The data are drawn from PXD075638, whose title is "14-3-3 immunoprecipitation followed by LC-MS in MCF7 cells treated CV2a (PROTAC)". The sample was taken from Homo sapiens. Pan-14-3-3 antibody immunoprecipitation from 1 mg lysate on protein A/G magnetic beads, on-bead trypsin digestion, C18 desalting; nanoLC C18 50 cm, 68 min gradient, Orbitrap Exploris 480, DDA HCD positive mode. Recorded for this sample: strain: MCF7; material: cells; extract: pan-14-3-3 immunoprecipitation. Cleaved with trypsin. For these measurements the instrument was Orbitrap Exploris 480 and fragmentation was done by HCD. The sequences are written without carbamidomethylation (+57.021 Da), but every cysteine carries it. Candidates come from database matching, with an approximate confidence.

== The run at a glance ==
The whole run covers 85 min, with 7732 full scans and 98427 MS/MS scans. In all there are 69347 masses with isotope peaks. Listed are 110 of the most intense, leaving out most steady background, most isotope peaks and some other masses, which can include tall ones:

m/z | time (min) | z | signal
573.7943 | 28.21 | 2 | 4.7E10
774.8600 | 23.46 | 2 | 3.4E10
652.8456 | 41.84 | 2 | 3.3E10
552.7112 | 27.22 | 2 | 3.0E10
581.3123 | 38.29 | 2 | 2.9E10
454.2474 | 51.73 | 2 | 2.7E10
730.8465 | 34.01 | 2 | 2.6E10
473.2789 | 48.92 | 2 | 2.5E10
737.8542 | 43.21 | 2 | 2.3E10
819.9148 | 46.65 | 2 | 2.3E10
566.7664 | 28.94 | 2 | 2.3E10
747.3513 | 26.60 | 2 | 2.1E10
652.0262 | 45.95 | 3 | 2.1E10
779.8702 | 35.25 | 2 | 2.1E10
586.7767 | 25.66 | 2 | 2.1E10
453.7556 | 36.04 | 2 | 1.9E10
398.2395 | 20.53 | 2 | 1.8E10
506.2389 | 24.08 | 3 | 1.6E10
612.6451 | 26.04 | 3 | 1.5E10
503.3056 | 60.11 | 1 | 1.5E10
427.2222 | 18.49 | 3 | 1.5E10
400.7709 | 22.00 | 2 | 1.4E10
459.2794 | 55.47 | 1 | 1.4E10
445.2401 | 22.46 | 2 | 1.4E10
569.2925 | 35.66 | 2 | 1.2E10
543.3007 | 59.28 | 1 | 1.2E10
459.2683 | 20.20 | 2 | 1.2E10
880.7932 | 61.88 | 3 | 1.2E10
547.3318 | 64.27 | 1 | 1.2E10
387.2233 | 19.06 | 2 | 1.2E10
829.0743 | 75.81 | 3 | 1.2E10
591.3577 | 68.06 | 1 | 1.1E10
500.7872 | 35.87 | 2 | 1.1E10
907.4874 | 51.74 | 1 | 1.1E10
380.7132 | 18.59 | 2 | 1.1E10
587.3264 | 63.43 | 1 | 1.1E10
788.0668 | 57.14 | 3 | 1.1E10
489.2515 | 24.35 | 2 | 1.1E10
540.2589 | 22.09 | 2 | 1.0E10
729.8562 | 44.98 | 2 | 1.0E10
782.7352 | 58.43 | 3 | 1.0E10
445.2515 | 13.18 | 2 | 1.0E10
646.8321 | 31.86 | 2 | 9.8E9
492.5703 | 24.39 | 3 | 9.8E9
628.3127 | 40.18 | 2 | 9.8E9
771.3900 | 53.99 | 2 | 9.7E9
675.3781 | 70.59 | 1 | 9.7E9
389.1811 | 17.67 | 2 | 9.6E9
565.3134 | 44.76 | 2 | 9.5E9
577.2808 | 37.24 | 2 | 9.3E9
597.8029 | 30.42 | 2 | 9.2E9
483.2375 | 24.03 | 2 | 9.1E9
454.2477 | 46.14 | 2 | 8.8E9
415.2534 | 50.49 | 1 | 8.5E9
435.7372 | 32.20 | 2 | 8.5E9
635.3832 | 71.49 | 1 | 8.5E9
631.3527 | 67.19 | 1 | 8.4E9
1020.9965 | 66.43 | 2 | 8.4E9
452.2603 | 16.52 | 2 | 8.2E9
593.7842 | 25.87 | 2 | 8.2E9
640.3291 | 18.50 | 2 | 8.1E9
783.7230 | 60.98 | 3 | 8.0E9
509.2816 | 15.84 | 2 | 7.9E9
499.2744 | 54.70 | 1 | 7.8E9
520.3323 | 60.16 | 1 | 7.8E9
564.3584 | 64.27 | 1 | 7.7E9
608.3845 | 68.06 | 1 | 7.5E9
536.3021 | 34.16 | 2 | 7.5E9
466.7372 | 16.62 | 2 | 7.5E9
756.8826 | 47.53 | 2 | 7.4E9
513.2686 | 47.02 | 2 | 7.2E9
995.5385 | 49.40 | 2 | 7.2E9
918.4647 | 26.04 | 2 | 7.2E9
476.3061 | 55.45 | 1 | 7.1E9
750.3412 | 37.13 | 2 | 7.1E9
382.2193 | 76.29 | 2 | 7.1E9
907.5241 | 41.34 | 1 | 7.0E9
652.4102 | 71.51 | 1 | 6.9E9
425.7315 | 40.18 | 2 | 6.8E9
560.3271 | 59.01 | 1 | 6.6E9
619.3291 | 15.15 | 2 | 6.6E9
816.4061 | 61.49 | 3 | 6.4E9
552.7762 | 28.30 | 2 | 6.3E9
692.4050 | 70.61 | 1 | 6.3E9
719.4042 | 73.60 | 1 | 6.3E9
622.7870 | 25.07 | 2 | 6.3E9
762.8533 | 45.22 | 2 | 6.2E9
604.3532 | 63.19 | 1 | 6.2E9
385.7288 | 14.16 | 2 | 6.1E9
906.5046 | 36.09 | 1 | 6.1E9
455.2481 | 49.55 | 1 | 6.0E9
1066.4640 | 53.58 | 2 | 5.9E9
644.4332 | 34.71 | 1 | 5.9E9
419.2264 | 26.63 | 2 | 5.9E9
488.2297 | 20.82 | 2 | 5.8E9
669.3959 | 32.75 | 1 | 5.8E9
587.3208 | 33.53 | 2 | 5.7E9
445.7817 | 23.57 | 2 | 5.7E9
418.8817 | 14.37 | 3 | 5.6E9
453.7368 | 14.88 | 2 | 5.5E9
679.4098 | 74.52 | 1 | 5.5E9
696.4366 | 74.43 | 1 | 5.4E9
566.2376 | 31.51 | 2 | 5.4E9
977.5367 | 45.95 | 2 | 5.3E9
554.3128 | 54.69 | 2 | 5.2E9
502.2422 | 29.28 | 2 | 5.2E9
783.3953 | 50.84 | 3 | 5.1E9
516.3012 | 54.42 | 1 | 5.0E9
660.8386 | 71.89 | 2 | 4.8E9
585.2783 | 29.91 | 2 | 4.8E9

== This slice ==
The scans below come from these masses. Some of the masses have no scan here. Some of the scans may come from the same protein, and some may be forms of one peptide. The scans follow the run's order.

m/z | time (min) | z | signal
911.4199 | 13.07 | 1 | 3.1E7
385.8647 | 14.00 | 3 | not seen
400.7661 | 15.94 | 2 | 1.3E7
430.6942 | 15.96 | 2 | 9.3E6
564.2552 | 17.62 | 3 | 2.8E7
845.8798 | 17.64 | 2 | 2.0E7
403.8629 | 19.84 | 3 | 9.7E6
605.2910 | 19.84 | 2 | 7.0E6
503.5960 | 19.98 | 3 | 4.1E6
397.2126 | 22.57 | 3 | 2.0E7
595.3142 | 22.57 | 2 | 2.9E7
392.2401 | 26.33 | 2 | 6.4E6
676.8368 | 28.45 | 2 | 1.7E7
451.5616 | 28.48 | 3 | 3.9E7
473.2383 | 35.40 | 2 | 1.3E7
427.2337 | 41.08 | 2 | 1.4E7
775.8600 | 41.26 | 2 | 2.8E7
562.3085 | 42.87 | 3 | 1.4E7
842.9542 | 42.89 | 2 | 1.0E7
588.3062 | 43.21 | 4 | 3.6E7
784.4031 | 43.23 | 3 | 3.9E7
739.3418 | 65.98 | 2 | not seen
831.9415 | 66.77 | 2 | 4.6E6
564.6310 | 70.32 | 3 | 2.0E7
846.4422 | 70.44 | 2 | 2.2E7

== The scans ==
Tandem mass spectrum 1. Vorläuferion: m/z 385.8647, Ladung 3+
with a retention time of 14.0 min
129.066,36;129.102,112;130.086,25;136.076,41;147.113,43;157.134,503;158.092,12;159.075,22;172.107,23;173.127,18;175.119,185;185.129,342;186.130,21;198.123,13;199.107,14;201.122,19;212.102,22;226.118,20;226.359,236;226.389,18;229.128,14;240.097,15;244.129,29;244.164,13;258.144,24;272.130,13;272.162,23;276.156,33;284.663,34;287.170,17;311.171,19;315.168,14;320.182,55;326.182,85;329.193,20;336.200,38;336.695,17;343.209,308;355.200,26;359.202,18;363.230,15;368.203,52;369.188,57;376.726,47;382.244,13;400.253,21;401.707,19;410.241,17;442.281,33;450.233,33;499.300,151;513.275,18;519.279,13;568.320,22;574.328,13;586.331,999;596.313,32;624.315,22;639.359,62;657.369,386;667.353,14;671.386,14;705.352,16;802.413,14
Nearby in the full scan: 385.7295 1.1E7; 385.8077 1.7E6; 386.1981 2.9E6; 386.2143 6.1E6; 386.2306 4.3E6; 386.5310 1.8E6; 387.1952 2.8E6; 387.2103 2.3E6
First choice: QQPPWKDEK, fairly high
Fragment matches: y1-H2O = 129.10; y1-NH3 = 130.09; y1 = 147.11; a2 = 229.13; b2-NH3 = 240.10; y2-H2O = 258.14; y2 = 276.16; a3 = 326.18; y6 2+ = 401.71; y7 2+ = 450.23; y4 = 519.28; y5 = 705.35; y6 = 802.41
Probably co-isolated: LASGVPAR, charge 2, m/z 385.73; its peaks: y1 = 175.12; b2 = 185.13; b3 = 272.16; y3 = 343.21; y5 = 499.30; y6 = 586.33; y7 = 657.37

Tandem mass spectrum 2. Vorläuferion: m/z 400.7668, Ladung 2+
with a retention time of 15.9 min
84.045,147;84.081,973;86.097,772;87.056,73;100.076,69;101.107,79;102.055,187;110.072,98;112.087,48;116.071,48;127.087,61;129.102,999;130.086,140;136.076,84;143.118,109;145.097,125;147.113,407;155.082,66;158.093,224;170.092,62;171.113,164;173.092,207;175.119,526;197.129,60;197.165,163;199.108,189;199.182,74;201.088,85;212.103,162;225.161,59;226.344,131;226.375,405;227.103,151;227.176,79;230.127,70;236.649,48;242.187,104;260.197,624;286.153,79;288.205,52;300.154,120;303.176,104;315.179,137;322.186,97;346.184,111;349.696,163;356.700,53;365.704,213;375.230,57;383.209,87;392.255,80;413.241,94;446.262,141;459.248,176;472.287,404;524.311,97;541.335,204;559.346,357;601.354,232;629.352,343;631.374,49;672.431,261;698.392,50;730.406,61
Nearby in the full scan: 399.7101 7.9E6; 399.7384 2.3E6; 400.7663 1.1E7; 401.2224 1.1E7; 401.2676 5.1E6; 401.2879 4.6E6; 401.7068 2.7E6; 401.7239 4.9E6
First choice: KIIADIK, fairly high
Fragment matches: immonium K-NH3 = 84.08; immonium L/I = 86.10; a1 = 101.11; y1-H2O = 129.10; y1-NH3 = 130.09; y1 = 147.11; b2-NH3 = 225.16; b2 = 242.19; y2 = 260.20; internal IAD = 300.15; prec-NH3 2+ = 392.26; internal IIAD = 413.24; y4 = 446.26; b5-NH3 = 524.31; b5 = 541.34; y5 = 559.35; y6 = 672.43

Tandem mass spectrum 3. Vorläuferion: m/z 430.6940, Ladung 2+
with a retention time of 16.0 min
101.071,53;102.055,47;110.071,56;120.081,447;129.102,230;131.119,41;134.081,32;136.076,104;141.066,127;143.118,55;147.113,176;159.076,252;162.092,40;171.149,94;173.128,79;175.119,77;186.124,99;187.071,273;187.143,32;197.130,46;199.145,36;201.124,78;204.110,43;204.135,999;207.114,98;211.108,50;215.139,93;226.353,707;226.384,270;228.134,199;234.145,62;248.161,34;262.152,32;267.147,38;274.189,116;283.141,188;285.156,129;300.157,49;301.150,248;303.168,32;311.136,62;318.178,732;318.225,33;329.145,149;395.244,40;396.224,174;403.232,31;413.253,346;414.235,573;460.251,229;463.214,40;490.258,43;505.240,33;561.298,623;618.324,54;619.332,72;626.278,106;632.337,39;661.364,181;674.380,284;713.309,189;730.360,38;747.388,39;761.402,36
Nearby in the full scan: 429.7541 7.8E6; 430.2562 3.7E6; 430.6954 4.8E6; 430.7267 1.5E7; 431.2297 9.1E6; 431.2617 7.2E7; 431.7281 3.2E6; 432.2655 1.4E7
First choice: FSYNDSK, fairly high
Fragment matches: immonium F = 120.08; y1-H2O = 129.10; immonium Y = 136.08; y1 = 147.11; a2 = 207.11; y2 = 234.15; y4 = 463.21; y5 = 626.28; y6 = 713.31

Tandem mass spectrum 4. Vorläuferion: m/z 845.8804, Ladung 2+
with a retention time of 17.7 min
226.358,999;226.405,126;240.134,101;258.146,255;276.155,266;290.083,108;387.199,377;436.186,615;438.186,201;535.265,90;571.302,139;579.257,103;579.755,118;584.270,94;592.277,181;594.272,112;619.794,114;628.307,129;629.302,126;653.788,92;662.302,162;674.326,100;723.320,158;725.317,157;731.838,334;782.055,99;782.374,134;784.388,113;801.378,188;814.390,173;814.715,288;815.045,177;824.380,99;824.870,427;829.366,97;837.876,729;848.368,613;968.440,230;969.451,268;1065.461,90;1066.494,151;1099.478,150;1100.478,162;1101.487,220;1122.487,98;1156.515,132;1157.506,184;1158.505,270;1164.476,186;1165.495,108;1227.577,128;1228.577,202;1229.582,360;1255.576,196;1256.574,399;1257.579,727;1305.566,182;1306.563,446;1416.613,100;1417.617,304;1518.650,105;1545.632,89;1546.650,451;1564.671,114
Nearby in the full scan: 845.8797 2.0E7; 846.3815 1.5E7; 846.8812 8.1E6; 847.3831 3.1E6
First choice: TERPSGPGGEMGVCEK, high
Fragment matches: y2-H2O = 258.15; y2 = 276.16; b3 = 387.20; y3 = 436.19; y5 = 592.28; b6 = 628.31; y6 = 723.32; b8 = 782.37; b10 = 968.44; b10 isotope = 969.45; b11 = 1099.48; b11 isotope = 1100.48; b11 2nd isotope = 1101.49; b12 = 1156.52; a13 = 1227.58; b13 = 1255.58

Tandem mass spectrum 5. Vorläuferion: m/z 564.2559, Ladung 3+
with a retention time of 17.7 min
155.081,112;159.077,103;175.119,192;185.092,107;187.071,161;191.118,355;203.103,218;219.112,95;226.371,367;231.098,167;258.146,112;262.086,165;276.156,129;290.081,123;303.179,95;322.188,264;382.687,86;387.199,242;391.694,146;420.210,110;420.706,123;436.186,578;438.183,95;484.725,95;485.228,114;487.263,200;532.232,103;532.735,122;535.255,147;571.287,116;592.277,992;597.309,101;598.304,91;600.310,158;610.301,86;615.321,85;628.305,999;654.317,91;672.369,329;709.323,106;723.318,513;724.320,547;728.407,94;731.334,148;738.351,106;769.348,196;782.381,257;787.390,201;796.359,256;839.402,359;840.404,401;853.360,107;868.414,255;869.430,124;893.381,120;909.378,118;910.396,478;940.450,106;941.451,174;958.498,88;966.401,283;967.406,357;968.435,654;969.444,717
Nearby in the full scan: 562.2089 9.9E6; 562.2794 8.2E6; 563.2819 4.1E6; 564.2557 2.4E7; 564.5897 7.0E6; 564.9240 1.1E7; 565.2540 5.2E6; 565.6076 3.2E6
The same neutral mass as scan 4, in a different charge state and at about the same time. Shared peaks include scan 4's b3, b6, b8, b10, y2, y3, y5 and y6.
First choice: TERPSGPGGEMGVCEK, high
Fragment matches: internal GP = 155.08; internal GE-CO = 159.08; internal PS = 185.09; internal GE = 187.07; a2 = 203.10; b2 = 231.10; y2-H2O = 258.15; internal CE-CO = 262.09; y2 = 276.16; internal CE = 290.08; b8-H2O 2+ = 382.69; b3 = 387.20; b8 2+ = 391.69; b9 2+ = 420.21; y3 = 436.19; b10 2+ = 484.73; b10 2+ isotope = 485.23; y10 2+ = 532.23; y10 2+ isotope = 532.74; y4 = 535.26; b5 = 571.29; y5 = 592.28; a6 = 600.31; b6-H2O = 610.30; b6 = 628.31; y6 = 723.32; b8 = 782.38; b9 = 839.40; y8 = 909.38; a10 = 940.45; y9 = 966.40; b10 = 968.44; b10 isotope = 969.44

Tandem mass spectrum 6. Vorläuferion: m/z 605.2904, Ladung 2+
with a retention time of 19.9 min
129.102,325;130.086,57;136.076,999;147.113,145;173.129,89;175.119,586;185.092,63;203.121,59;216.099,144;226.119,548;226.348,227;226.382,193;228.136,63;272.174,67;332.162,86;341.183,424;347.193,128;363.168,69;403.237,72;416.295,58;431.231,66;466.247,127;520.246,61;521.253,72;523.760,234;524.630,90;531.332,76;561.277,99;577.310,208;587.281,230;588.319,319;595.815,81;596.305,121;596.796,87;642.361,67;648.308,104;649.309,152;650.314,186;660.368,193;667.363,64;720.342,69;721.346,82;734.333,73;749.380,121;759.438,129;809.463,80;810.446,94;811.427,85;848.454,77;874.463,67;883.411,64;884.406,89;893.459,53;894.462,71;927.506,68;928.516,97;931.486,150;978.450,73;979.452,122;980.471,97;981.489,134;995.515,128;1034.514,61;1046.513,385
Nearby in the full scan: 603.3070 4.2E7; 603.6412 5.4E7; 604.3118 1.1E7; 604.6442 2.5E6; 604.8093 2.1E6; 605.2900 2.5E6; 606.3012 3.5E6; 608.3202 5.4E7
First choice: YN[+0.9840]GDVEDIKR, high
Fragment matches: immonium Y = 136.08; y1 = 175.12; y3 = 416.30; y8 2+ = 466.25; y9 2+ = 523.76; y5-H2O = 642.36; y5 = 660.37; y6 = 759.44; y7 = 874.46; y8 = 931.49; y9 = 1046.51

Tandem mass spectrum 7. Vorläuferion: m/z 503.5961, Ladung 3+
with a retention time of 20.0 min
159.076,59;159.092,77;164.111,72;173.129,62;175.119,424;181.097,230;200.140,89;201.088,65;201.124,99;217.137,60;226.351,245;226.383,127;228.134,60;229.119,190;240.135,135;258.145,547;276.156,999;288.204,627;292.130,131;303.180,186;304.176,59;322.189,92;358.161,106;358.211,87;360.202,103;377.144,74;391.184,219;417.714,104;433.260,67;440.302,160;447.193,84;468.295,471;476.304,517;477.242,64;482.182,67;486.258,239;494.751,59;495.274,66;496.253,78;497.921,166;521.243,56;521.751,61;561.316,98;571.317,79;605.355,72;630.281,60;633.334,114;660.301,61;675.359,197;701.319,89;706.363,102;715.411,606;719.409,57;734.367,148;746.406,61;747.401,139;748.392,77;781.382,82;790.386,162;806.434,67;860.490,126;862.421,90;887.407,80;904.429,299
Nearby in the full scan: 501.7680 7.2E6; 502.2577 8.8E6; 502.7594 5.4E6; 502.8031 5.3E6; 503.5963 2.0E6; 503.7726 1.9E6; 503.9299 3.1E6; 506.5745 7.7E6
First choice: RTPLHNDNSWIR, high
Fragment matches: immonium W = 159.09; y1 = 175.12; y2 = 288.20; b5 2+ = 303.18; b6 2+ = 360.20; b7 2+ = 417.71; a4 = 440.30; b4 = 468.30; prec-NH3 3+ = 497.92; y8 2+ = 521.24; y4 = 561.32; b5 = 605.36; y5 = 675.36; y6 = 790.39; y7-NH3 = 887.41; y7 = 904.43

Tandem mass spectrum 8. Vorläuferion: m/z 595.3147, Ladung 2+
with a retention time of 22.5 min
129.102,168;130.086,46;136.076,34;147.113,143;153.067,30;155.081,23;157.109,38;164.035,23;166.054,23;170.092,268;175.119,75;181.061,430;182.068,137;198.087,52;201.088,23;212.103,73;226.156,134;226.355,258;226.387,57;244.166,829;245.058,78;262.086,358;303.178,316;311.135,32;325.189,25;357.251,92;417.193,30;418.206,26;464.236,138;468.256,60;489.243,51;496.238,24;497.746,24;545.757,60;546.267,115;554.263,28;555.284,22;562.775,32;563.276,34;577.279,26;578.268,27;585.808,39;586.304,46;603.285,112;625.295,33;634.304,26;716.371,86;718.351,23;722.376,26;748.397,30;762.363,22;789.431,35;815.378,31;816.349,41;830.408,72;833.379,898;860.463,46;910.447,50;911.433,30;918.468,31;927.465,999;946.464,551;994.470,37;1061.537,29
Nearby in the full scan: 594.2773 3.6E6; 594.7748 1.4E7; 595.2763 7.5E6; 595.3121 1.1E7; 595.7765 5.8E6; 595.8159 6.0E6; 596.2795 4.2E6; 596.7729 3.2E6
First choice: RPVDSYDIPK, high
Fragment matches: y1-H2O = 129.10; y1-NH3 = 130.09; immonium Y = 136.08; y1 = 147.11; y2-H2O = 226.16; y2 = 244.17; y3 = 357.25; b7 2+ = 417.19; b4 = 468.26; b5 = 555.28; prec-H2O 2+ = 586.30; b6 = 718.35; y6 = 722.38; b7-NH3 = 816.35; b7 = 833.38; a8 = 918.47; b8 = 946.46

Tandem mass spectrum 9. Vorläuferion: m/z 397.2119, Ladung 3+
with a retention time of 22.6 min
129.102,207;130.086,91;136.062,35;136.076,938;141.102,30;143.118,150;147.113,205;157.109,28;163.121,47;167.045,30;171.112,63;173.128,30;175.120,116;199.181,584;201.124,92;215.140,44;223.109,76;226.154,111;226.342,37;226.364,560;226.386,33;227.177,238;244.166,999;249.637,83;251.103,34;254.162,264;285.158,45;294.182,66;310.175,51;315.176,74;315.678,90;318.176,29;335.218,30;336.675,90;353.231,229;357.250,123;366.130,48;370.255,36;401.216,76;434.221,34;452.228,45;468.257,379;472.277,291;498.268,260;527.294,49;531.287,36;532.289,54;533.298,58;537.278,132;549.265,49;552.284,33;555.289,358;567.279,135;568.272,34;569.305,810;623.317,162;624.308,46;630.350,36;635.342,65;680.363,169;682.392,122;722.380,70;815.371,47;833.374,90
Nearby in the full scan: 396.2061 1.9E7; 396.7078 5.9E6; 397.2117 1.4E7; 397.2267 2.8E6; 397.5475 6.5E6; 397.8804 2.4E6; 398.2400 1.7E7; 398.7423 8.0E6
Same neutral mass as scan 8, in a different charge state and at about the same time. Recurring here: scan 8's b4, b5, b7, y1, y2, y3 and y6.
First choice: RPVDSYDIPK, high
Fragment matches: y1-H2O = 129.10; y1-NH3 = 130.09; immonium Y = 136.08; y1 = 147.11; internal SY-CO = 223.11; y2-H2O = 226.15; y2 = 244.17; internal SY = 251.10; b2 = 254.16; y5 2+ = 318.18; b3-H2O = 335.22; b3 = 353.23; y3 = 357.25; internal DSY = 366.13; b4 = 468.26; y4 = 472.28; a5 = 527.29; b5-H2O = 537.28; b5 = 555.29; y5 = 635.34; y6 = 722.38; b7-H2O = 815.37; b7 = 833.37

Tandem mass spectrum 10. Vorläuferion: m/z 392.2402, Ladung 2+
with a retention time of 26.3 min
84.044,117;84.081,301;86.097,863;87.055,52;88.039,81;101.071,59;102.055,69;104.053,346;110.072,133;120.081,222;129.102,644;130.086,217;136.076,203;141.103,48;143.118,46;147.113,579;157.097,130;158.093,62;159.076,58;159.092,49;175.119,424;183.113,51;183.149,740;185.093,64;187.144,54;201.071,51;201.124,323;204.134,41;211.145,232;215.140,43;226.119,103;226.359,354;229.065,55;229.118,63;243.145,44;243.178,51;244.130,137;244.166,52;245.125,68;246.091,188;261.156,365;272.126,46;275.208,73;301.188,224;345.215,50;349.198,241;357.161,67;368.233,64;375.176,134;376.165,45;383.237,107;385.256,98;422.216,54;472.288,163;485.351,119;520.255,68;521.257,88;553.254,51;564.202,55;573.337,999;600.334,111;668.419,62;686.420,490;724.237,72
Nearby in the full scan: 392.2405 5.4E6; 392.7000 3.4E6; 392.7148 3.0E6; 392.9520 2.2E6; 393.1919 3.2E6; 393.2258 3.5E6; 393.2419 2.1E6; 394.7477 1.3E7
First choice: PLTSPLR, fairly high
Fragment matches: immonium L/I = 86.10; y1-NH3 = 158.09; y1 = 175.12; a2 = 183.15; b2 = 211.15; y3-NH3 = 368.23; prec-H2O 2+ = 383.24; y3 = 385.26; y4 = 472.29; y5 = 573.34; y6 = 686.42

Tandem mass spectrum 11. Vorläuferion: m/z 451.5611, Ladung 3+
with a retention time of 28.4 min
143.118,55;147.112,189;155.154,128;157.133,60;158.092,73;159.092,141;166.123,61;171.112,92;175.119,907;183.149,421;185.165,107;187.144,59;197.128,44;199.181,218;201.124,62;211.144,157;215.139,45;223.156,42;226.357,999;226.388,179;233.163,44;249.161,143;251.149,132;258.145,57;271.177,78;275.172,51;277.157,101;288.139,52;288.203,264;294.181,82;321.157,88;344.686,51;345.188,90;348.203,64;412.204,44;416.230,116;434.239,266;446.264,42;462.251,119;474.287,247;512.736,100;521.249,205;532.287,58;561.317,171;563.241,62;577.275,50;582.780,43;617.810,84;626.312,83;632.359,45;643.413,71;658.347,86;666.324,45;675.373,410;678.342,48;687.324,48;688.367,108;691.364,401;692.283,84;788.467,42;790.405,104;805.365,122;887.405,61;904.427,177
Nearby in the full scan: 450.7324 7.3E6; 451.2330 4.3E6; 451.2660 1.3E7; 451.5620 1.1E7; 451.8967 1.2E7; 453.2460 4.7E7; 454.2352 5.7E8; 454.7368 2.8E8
Against scan 7, this peptide measures about 156.11 Da lighter. Recurring here: scan 7's y1, y2, y4, y7 and y8 2+.
First choice: TPLHNDNSWIR, high
Fragment matches: y1-NH3 = 158.09; immonium W = 159.09; a2 = 171.11; y1 = 175.12; y2-NH3 = 271.18; y2 = 288.20; b3-H2O = 294.18; internal PLH = 348.20; y3 = 474.29; y8-NH3 2+ = 512.74; y8 2+ = 521.25; y4 = 561.32; internal PLHND = 577.28; y10-NH3 2+ = 617.81; y10 2+ = 626.31; y7-NH3 = 887.41; y7 = 904.43

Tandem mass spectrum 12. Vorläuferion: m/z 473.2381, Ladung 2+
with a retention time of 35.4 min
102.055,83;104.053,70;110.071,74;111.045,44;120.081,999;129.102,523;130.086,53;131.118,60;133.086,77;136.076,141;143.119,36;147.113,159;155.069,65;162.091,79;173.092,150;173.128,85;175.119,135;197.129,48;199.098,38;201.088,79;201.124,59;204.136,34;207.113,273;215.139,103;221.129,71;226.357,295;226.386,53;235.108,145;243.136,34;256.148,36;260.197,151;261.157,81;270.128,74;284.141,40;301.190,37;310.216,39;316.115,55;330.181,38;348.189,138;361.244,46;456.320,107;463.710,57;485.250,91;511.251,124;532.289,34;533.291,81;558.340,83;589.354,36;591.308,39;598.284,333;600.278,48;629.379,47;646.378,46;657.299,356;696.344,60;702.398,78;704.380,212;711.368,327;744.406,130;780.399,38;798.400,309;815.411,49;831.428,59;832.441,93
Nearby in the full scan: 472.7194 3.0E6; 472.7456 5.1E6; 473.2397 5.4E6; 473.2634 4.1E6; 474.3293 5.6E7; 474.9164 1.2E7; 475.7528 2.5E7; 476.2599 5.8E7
First choice: FSLSYSGGK, high
Fragment matches: immonium F = 120.08; y1-H2O = 129.10; y1-NH3 = 130.09; immonium Y = 136.08; y1 = 147.11; internal SL-CO = 173.13; internal SL = 201.12; y2 = 204.14; a2 = 207.11; b2 = 235.11; y3 = 261.16; b3-H2O = 330.18; b3 = 348.19; y5 = 511.25; b5 = 598.28; y7 = 711.37; y8 = 798.40

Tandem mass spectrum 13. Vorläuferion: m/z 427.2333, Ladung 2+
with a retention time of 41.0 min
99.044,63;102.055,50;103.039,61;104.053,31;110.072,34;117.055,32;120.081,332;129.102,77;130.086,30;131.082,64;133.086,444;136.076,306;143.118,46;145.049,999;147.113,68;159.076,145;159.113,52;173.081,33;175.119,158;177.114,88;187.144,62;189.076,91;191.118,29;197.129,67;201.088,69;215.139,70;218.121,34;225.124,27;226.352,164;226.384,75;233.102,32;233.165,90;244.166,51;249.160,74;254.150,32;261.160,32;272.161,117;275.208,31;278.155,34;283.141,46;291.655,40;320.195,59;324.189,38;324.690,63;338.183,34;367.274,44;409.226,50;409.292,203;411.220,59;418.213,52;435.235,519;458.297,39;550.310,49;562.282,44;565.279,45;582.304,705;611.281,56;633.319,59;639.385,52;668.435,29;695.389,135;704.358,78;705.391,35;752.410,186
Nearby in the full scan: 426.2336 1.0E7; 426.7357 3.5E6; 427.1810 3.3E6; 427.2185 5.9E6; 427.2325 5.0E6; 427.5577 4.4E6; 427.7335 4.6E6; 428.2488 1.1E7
First choice: TGIFPYR, high
Fragment matches: immonium F = 120.08; a2 = 131.08; immonium Y = 136.08; b2 = 159.08; y1 = 175.12; internal IF-CO = 233.17; a3 = 244.17; b3-H2O = 254.15; internal IF = 261.16; b3 = 272.16; y4-NH3 2+ = 283.14; y4 2+ = 291.66; y2 = 338.18; y3-NH3 = 418.21; y3 = 435.24; y4-NH3 = 565.28; y4 = 582.30; y5 = 695.39; y6 = 752.41

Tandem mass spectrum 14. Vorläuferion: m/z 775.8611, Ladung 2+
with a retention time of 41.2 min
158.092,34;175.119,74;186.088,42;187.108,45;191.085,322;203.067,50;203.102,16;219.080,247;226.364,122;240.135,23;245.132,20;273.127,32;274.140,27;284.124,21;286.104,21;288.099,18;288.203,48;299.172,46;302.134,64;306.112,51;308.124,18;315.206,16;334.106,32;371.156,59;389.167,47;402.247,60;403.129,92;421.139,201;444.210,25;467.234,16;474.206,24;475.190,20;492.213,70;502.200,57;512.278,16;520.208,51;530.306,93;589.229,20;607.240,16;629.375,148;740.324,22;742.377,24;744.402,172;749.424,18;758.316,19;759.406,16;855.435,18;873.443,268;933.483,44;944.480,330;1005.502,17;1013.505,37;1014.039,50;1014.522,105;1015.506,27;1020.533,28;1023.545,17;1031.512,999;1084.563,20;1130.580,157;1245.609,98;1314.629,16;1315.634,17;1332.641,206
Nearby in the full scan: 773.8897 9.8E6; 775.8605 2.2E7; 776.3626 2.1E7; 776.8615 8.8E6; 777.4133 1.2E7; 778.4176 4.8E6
First choice: SMSDVSAEDVQNLR, high
Fragment matches: y1-NH3 = 158.09; y1 = 175.12; internal VS = 187.11; a2 = 191.09; internal SD = 203.07; b2 = 219.08; internal SDV-H2O = 284.12; b3-H2O = 288.10; y2 = 288.20; internal SDV = 302.13; b3 = 306.11; internal MSD = 334.11; internal SDVS = 389.17; y3 = 402.25; b4-H2O = 403.13; b4 = 421.14; a5 = 492.21; b5-H2O = 502.20; b5 = 520.21; y4 = 530.31; b6-H2O = 589.23; b6 = 607.24; y5 = 629.38; y6 = 744.40; y7-H2O = 855.44; y7 = 873.44; y8 = 944.48; y9-H2O = 1013.51; y9 = 1031.51; y10 = 1130.58; y11 = 1245.61; y12-H2O = 1314.63; y12-H2O isotope = 1315.63; y12 = 1332.64

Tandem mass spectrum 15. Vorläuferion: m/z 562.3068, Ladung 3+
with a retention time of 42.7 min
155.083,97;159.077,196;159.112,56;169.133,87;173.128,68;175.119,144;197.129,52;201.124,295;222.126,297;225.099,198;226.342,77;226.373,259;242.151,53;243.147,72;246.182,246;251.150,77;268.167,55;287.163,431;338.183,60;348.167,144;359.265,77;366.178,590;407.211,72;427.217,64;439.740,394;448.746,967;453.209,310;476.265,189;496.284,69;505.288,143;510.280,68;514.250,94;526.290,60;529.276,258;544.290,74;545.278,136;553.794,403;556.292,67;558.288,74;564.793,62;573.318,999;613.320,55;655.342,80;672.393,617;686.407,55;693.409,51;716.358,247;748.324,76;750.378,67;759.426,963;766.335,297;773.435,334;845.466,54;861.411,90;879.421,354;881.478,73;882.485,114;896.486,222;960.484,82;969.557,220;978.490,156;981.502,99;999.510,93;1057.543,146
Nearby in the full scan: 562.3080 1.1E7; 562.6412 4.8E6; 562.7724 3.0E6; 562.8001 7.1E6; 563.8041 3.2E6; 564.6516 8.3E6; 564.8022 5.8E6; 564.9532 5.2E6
First choice: SASVNKEPVSLPGIMR, high
Fragment matches: b2 = 159.08; y1 = 175.12; internal LPG = 268.17; y5 2+ = 287.16; b8 2+ = 407.21; y4 = 476.27; y5 = 573.32; y6 = 686.41; b7 = 716.36; y7 = 773.44; y9 = 969.56; b10-H2O = 981.50; b10 = 999.51

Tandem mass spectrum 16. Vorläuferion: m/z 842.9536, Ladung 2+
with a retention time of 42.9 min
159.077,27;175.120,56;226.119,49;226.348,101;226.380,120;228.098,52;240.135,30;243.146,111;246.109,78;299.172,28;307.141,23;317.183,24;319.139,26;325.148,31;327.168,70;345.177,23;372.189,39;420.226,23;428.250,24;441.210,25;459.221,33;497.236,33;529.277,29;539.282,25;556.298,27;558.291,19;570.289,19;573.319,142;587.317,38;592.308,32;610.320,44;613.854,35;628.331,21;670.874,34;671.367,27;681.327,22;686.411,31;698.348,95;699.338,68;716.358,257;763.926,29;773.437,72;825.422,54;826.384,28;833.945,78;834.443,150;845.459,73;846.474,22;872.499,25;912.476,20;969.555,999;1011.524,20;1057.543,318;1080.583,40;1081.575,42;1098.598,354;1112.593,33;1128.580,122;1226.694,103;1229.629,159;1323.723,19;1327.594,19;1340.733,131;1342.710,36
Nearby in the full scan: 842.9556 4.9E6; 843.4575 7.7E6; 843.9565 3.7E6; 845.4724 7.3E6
Same neutral mass as scan 15, in a different charge state and at about the same time. Shared peaks include scan 15's b2, b7, y1, y5, y6, y7 and y9.
First choice: SASVNKEPVSLPGIMR, high
Fragment matches: b2 = 159.08; y1 = 175.12; b3-H2O = 228.10; internal NK = 243.15; b3 = 246.11; a4 = 317.18; b4-H2O = 327.17; b4 = 345.18; internal NKE = 372.19; b5-H2O = 441.21; b5 = 459.22; y5-NH3 = 556.30; b6-NH3 = 570.29; y5 = 573.32; b6 = 587.32; y11 2+ = 613.85; y12 2+ = 670.87; y6 = 686.41; b7-H2O = 698.35; b7-NH3 = 699.34; b7 = 716.36; y14 2+ = 763.93; y7 = 773.44; prec-H2O 2+ = 833.95; prec-NH3 2+ = 834.44; y8 = 872.50; b9 = 912.48; y9 = 969.56; y10-H2O = 1080.58; y10-NH3 = 1081.58; y10 = 1098.60; b11 = 1112.59; y11 = 1226.69; y12-NH3 = 1323.72; y12 = 1340.73

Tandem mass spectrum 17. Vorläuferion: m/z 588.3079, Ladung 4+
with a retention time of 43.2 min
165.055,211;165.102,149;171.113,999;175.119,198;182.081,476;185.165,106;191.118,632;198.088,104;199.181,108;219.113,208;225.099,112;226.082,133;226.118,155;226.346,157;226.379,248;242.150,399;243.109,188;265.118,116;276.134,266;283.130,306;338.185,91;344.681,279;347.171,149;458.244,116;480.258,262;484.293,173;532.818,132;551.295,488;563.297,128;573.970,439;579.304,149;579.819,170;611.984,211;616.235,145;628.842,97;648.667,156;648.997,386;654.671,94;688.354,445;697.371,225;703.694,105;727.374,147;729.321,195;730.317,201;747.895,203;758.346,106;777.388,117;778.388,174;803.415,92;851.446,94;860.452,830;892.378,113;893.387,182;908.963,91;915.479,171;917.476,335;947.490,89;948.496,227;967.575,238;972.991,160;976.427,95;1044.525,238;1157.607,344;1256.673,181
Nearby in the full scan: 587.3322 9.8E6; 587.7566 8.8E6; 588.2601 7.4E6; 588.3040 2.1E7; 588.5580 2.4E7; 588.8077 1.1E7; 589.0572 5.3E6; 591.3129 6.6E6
First choice: AVAFQNPQTHVIENLHAAAYR, high
Fragment matches: b2 = 171.11; y1 = 175.12; internal AF-CO = 191.12; internal AF = 219.11; internal PQ = 226.12; b3 = 242.15; internal QN = 243.11; internal FQ = 276.13; y2 = 338.19; y6 2+ = 344.68; internal AFQ = 347.17; y8 2+ = 458.24; y4 = 480.26; y5 = 551.30; internal PQTHV = 563.30; y15 3+ = 573.97; y10 2+ = 579.30; y16 3+ = 611.98; y11 2+ = 628.84; y17 3+ = 654.67; y6 = 688.35; y12 2+ = 697.37; y18 3+ = 703.69; y19 3+ = 727.37; y13 2+ = 747.90; y14-NH3 2+ = 803.42; y15-H2O 2+ = 851.45; y15 2+ = 860.45; y16-NH3 2+ = 908.96; y8 = 915.48; y16 2+ = 917.48; y17-NH3 2+ = 972.99; y9 = 1044.53; y10 = 1157.61; y11 = 1256.67

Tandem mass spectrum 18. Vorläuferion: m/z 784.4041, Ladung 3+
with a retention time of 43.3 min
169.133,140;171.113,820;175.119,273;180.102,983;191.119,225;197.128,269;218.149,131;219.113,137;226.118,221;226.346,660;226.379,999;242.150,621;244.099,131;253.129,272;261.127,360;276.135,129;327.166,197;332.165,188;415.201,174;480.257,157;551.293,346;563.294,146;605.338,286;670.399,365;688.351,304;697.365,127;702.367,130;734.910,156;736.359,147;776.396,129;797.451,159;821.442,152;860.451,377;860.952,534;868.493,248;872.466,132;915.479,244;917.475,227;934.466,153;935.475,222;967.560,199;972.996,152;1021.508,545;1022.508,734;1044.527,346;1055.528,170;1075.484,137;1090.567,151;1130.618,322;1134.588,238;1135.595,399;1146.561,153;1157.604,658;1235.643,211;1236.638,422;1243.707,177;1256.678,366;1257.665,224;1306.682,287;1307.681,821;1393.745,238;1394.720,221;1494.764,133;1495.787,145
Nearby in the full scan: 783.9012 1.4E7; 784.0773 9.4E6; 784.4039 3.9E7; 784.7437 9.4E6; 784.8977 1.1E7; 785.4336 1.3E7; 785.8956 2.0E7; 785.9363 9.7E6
First choice: AVAFQNPQTHVIENLHAAAYR picked at isotope +1, low / AVAFQ[+0.9840]NPQTHVIENLHAAAYR, very low / AVAFQN[+0.9840]PQTHVIENLHAAAYR, very low
Fragment matches under the best match: b2 = 171.11; y1 = 175.12; b3 = 242.15; internal PQT = 327.17; y4 = 480.26; y5 = 551.29; internal PQTHV = 563.29; y6 = 688.35; y12 2+ = 697.37; y15 2+ = 860.45; y15 2+ isotope = 860.95; y8 = 915.48; y16 2+ = 917.48; y17-NH3 2+ = 973.00; y9 = 1044.53; y19 2+ = 1090.57; y10 = 1157.60; y11 = 1256.68; b12 = 1306.68; b12 isotope = 1307.68; y12 = 1393.75; y13 = 1494.76

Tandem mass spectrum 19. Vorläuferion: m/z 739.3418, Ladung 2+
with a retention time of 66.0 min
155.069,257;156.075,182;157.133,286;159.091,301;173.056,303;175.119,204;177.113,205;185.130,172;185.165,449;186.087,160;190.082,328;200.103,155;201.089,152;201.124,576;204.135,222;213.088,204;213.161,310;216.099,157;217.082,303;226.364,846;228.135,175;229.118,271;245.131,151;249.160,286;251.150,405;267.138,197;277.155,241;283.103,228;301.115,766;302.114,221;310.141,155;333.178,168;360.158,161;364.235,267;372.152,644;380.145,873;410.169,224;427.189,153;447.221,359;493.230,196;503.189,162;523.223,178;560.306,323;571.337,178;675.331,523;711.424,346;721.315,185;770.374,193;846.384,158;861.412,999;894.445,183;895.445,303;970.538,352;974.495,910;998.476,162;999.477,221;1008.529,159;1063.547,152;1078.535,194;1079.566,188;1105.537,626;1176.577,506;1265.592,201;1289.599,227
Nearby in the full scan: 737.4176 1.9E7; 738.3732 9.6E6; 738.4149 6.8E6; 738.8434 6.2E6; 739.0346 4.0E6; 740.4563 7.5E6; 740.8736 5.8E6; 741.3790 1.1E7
First choice: no peptide assigned
Some peaks fit a peptide that may have been co-isolated: DGQAMLWDLNEGK, charge 2, m/z 738.84; its peaks: b2 = 173.06; y2 = 204.14; b3 = 301.12; y3 = 333.18; b4 = 372.15; y4 = 447.22; b5 = 503.19; y5 = 560.31; y6 = 675.33; y7 = 861.41; y8 = 974.50; y9 = 1105.54; y10 = 1176.58

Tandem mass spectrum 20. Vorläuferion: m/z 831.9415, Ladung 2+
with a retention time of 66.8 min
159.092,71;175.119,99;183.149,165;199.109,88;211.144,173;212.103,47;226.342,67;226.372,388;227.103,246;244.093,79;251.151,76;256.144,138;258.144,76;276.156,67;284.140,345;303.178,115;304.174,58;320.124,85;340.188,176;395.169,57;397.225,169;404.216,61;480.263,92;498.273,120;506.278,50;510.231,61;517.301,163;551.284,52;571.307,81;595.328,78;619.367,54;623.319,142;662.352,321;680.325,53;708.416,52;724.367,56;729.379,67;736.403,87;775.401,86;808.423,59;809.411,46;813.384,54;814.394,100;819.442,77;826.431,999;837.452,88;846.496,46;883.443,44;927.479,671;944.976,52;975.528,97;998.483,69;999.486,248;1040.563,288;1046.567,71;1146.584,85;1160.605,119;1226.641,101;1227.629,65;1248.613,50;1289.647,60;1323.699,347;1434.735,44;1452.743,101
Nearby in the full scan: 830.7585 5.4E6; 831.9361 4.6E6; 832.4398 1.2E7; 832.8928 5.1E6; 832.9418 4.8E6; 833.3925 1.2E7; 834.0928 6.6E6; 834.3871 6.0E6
First choice: IPEPWITPPDLQEK, high
Fragment matches: immonium W = 159.09; a2 = 183.15; internal TP = 199.11; b2 = 211.14; internal PE = 227.10; internal PW-CO = 256.14; y2-H2O = 258.14; y2 = 276.16; internal PW = 284.14; b3 = 340.19; internal PWI = 397.23; y3 = 404.22; internal PWIT = 498.27; y4 = 517.30; internal PPDLQ = 551.28; a5 = 595.33; b5 = 623.32; y11 2+ = 662.35; internal PPDLQE = 680.33; internal PEPWIT = 724.37; y6 = 729.38; b6 = 736.40; y13 2+ = 775.40; y7-H2O = 808.42; y7-NH3 = 809.41; b7-H2O = 819.44; y7 = 826.43; b7 = 837.45; y8 = 927.48; y9 = 1040.56; b10 = 1146.58; y10 = 1226.64; y11 = 1323.70; y12-H2O = 1434.74; y12 = 1452.74

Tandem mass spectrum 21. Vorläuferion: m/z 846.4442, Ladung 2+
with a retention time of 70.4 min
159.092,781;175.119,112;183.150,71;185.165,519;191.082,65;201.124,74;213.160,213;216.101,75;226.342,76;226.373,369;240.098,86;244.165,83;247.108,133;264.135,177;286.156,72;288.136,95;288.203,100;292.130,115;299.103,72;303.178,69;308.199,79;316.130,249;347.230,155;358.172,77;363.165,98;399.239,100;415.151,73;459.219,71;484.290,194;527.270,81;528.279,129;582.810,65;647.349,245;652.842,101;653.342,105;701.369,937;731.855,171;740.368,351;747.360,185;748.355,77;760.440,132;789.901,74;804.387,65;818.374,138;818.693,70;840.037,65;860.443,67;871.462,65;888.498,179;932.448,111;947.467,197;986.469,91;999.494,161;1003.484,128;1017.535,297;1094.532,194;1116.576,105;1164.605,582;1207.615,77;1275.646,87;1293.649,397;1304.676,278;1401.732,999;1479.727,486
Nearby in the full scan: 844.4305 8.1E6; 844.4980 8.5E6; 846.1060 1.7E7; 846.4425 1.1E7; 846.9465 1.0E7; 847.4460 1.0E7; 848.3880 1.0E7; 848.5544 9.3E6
First choice: IVWEFEQLYHSLK, high
Fragment matches: immonium W = 159.09; a2 = 185.17; internal SL = 201.12; b2 = 213.16; internal VW = 286.16; internal WE-CO = 288.14; internal WE = 316.13; y3 = 347.23; b3 = 399.24; y4 = 484.29; b4 = 528.28; y9 2+ = 582.81; y5 = 647.35; y11-NH3 2+ = 731.86; y11 2+ = 740.37; y6 = 760.44; y12 2+ = 789.90; b6 = 804.39; y7-NH3 = 871.46; y7 = 888.50; b7 = 932.45; y8 = 1017.54; y9 = 1164.61; y10-H2O = 1275.65; y10 = 1293.65; y11 = 1479.73
Probably co-isolated: QYASLTGTQALPPLFSLGYHQSR, charge 3, m/z 845.77; its peaks: y1 = 175.12; b2 = 292.13; b3 = 363.17; y4 = 527.27; y7 = 860.44; y8 = 947.47; y9 = 1094.53; y11 = 1304.68; y12 = 1401.73

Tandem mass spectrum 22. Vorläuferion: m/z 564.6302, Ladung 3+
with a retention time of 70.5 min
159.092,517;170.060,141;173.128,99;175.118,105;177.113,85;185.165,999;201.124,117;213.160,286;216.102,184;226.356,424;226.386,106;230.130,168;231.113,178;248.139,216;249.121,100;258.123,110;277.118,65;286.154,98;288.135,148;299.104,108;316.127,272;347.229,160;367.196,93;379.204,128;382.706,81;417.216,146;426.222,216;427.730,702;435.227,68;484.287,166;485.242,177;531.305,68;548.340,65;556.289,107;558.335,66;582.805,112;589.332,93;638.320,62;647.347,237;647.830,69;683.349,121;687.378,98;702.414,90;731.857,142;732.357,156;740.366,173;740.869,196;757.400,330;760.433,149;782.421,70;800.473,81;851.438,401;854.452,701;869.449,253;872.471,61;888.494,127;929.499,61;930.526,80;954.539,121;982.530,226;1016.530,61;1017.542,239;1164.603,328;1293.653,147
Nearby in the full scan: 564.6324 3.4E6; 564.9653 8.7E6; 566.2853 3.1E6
The same neutral mass as scan 21, at another charge and at about the same time. Recurring here: that scan's y5, y6, y7, y8, y9, y9 2+, y10 and y11 2+.
First choice: IVWEFEQLYHSLK, high
Fragment matches: immonium W = 159.09; a2 = 185.17; b2 = 213.16; y3 = 347.23; y4 = 484.29; y9 2+ = 582.81; y10-H2O 2+ = 638.32; y5 = 647.35; y11-NH3 2+ = 731.86; y11-NH3 2+ isotope = 732.36; y11 2+ = 740.37; y11 2+ isotope = 740.87; y6 = 760.43; y7 = 888.49; y8 = 1017.54; y9 = 1164.60; y10 = 1293.65

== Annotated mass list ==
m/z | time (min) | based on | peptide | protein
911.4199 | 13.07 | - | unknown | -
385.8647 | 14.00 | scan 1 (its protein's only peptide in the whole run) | QQPPWKDEK | CRTC3 (rests on one peptide)
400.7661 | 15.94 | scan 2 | KIIADIK | CHMP2A (or a close relative)
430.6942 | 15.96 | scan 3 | FSYNDSK | LMO7
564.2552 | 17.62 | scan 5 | TERPSGPGGEMGVCEK | TRIM27
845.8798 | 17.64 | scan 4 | TERPSGPGGEMGVCEK | TRIM27
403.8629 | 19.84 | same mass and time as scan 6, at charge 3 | YN[+0.9840]GDVEDIKR | LMO7
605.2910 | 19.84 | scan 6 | YN[+0.9840]GDVEDIKR | LMO7
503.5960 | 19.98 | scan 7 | RTPLHNDNSWIR | LMO7
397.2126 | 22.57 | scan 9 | RPVDSYDIPK | LMO7
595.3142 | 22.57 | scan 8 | RPVDSYDIPK | LMO7
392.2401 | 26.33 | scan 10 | PLTSPLR | -
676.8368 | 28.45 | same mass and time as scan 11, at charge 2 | TPLHNDNSWIR | LMO7
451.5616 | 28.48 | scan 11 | TPLHNDNSWIR | LMO7
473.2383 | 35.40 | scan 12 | FSLSYSGGK | TRIM27
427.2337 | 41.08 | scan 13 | TGIFPYR | DNMBP
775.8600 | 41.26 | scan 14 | SMSDVSAEDVQNLR | LMO7
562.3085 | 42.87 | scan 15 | SASVNKEPVSLPGIMR | LMO7
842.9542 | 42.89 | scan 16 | SASVNKEPVSLPGIMR | LMO7
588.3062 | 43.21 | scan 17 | AVAFQNPQTHVIENLHAAAYR | UQCRC2
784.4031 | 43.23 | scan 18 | AVAFQNPQTHVIENLHAAAYR picked at isotope +1 (modification uncertain) | UQCRC2
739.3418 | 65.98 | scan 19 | unknown | -
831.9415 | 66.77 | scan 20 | IPEPWITPPDLQEK | TRIM27
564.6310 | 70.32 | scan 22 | IVWEFEQLYHSLK | TRIM27
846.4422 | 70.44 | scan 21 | IVWEFEQLYHSLK | TRIM27

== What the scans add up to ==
- Scans 3, 6, 7, 8, 9, 11, 14, 15 and 16: 7 peptides of LIM domain only protein 7 (LMO7, Q8WWI1). These scans cover residues 704-717, 939-948, 1096-1102, 1396-1405, 1477-1488 and 1491-1506 of its 1683 residues.
- Scans 4, 5, 12, 20, 21 and 22: 4 peptides of Zinc finger protein RFP (TRIM27, P14373). These scans cover residues 83-98, 182-194, 263-276 and 474-482 of its 513 residues.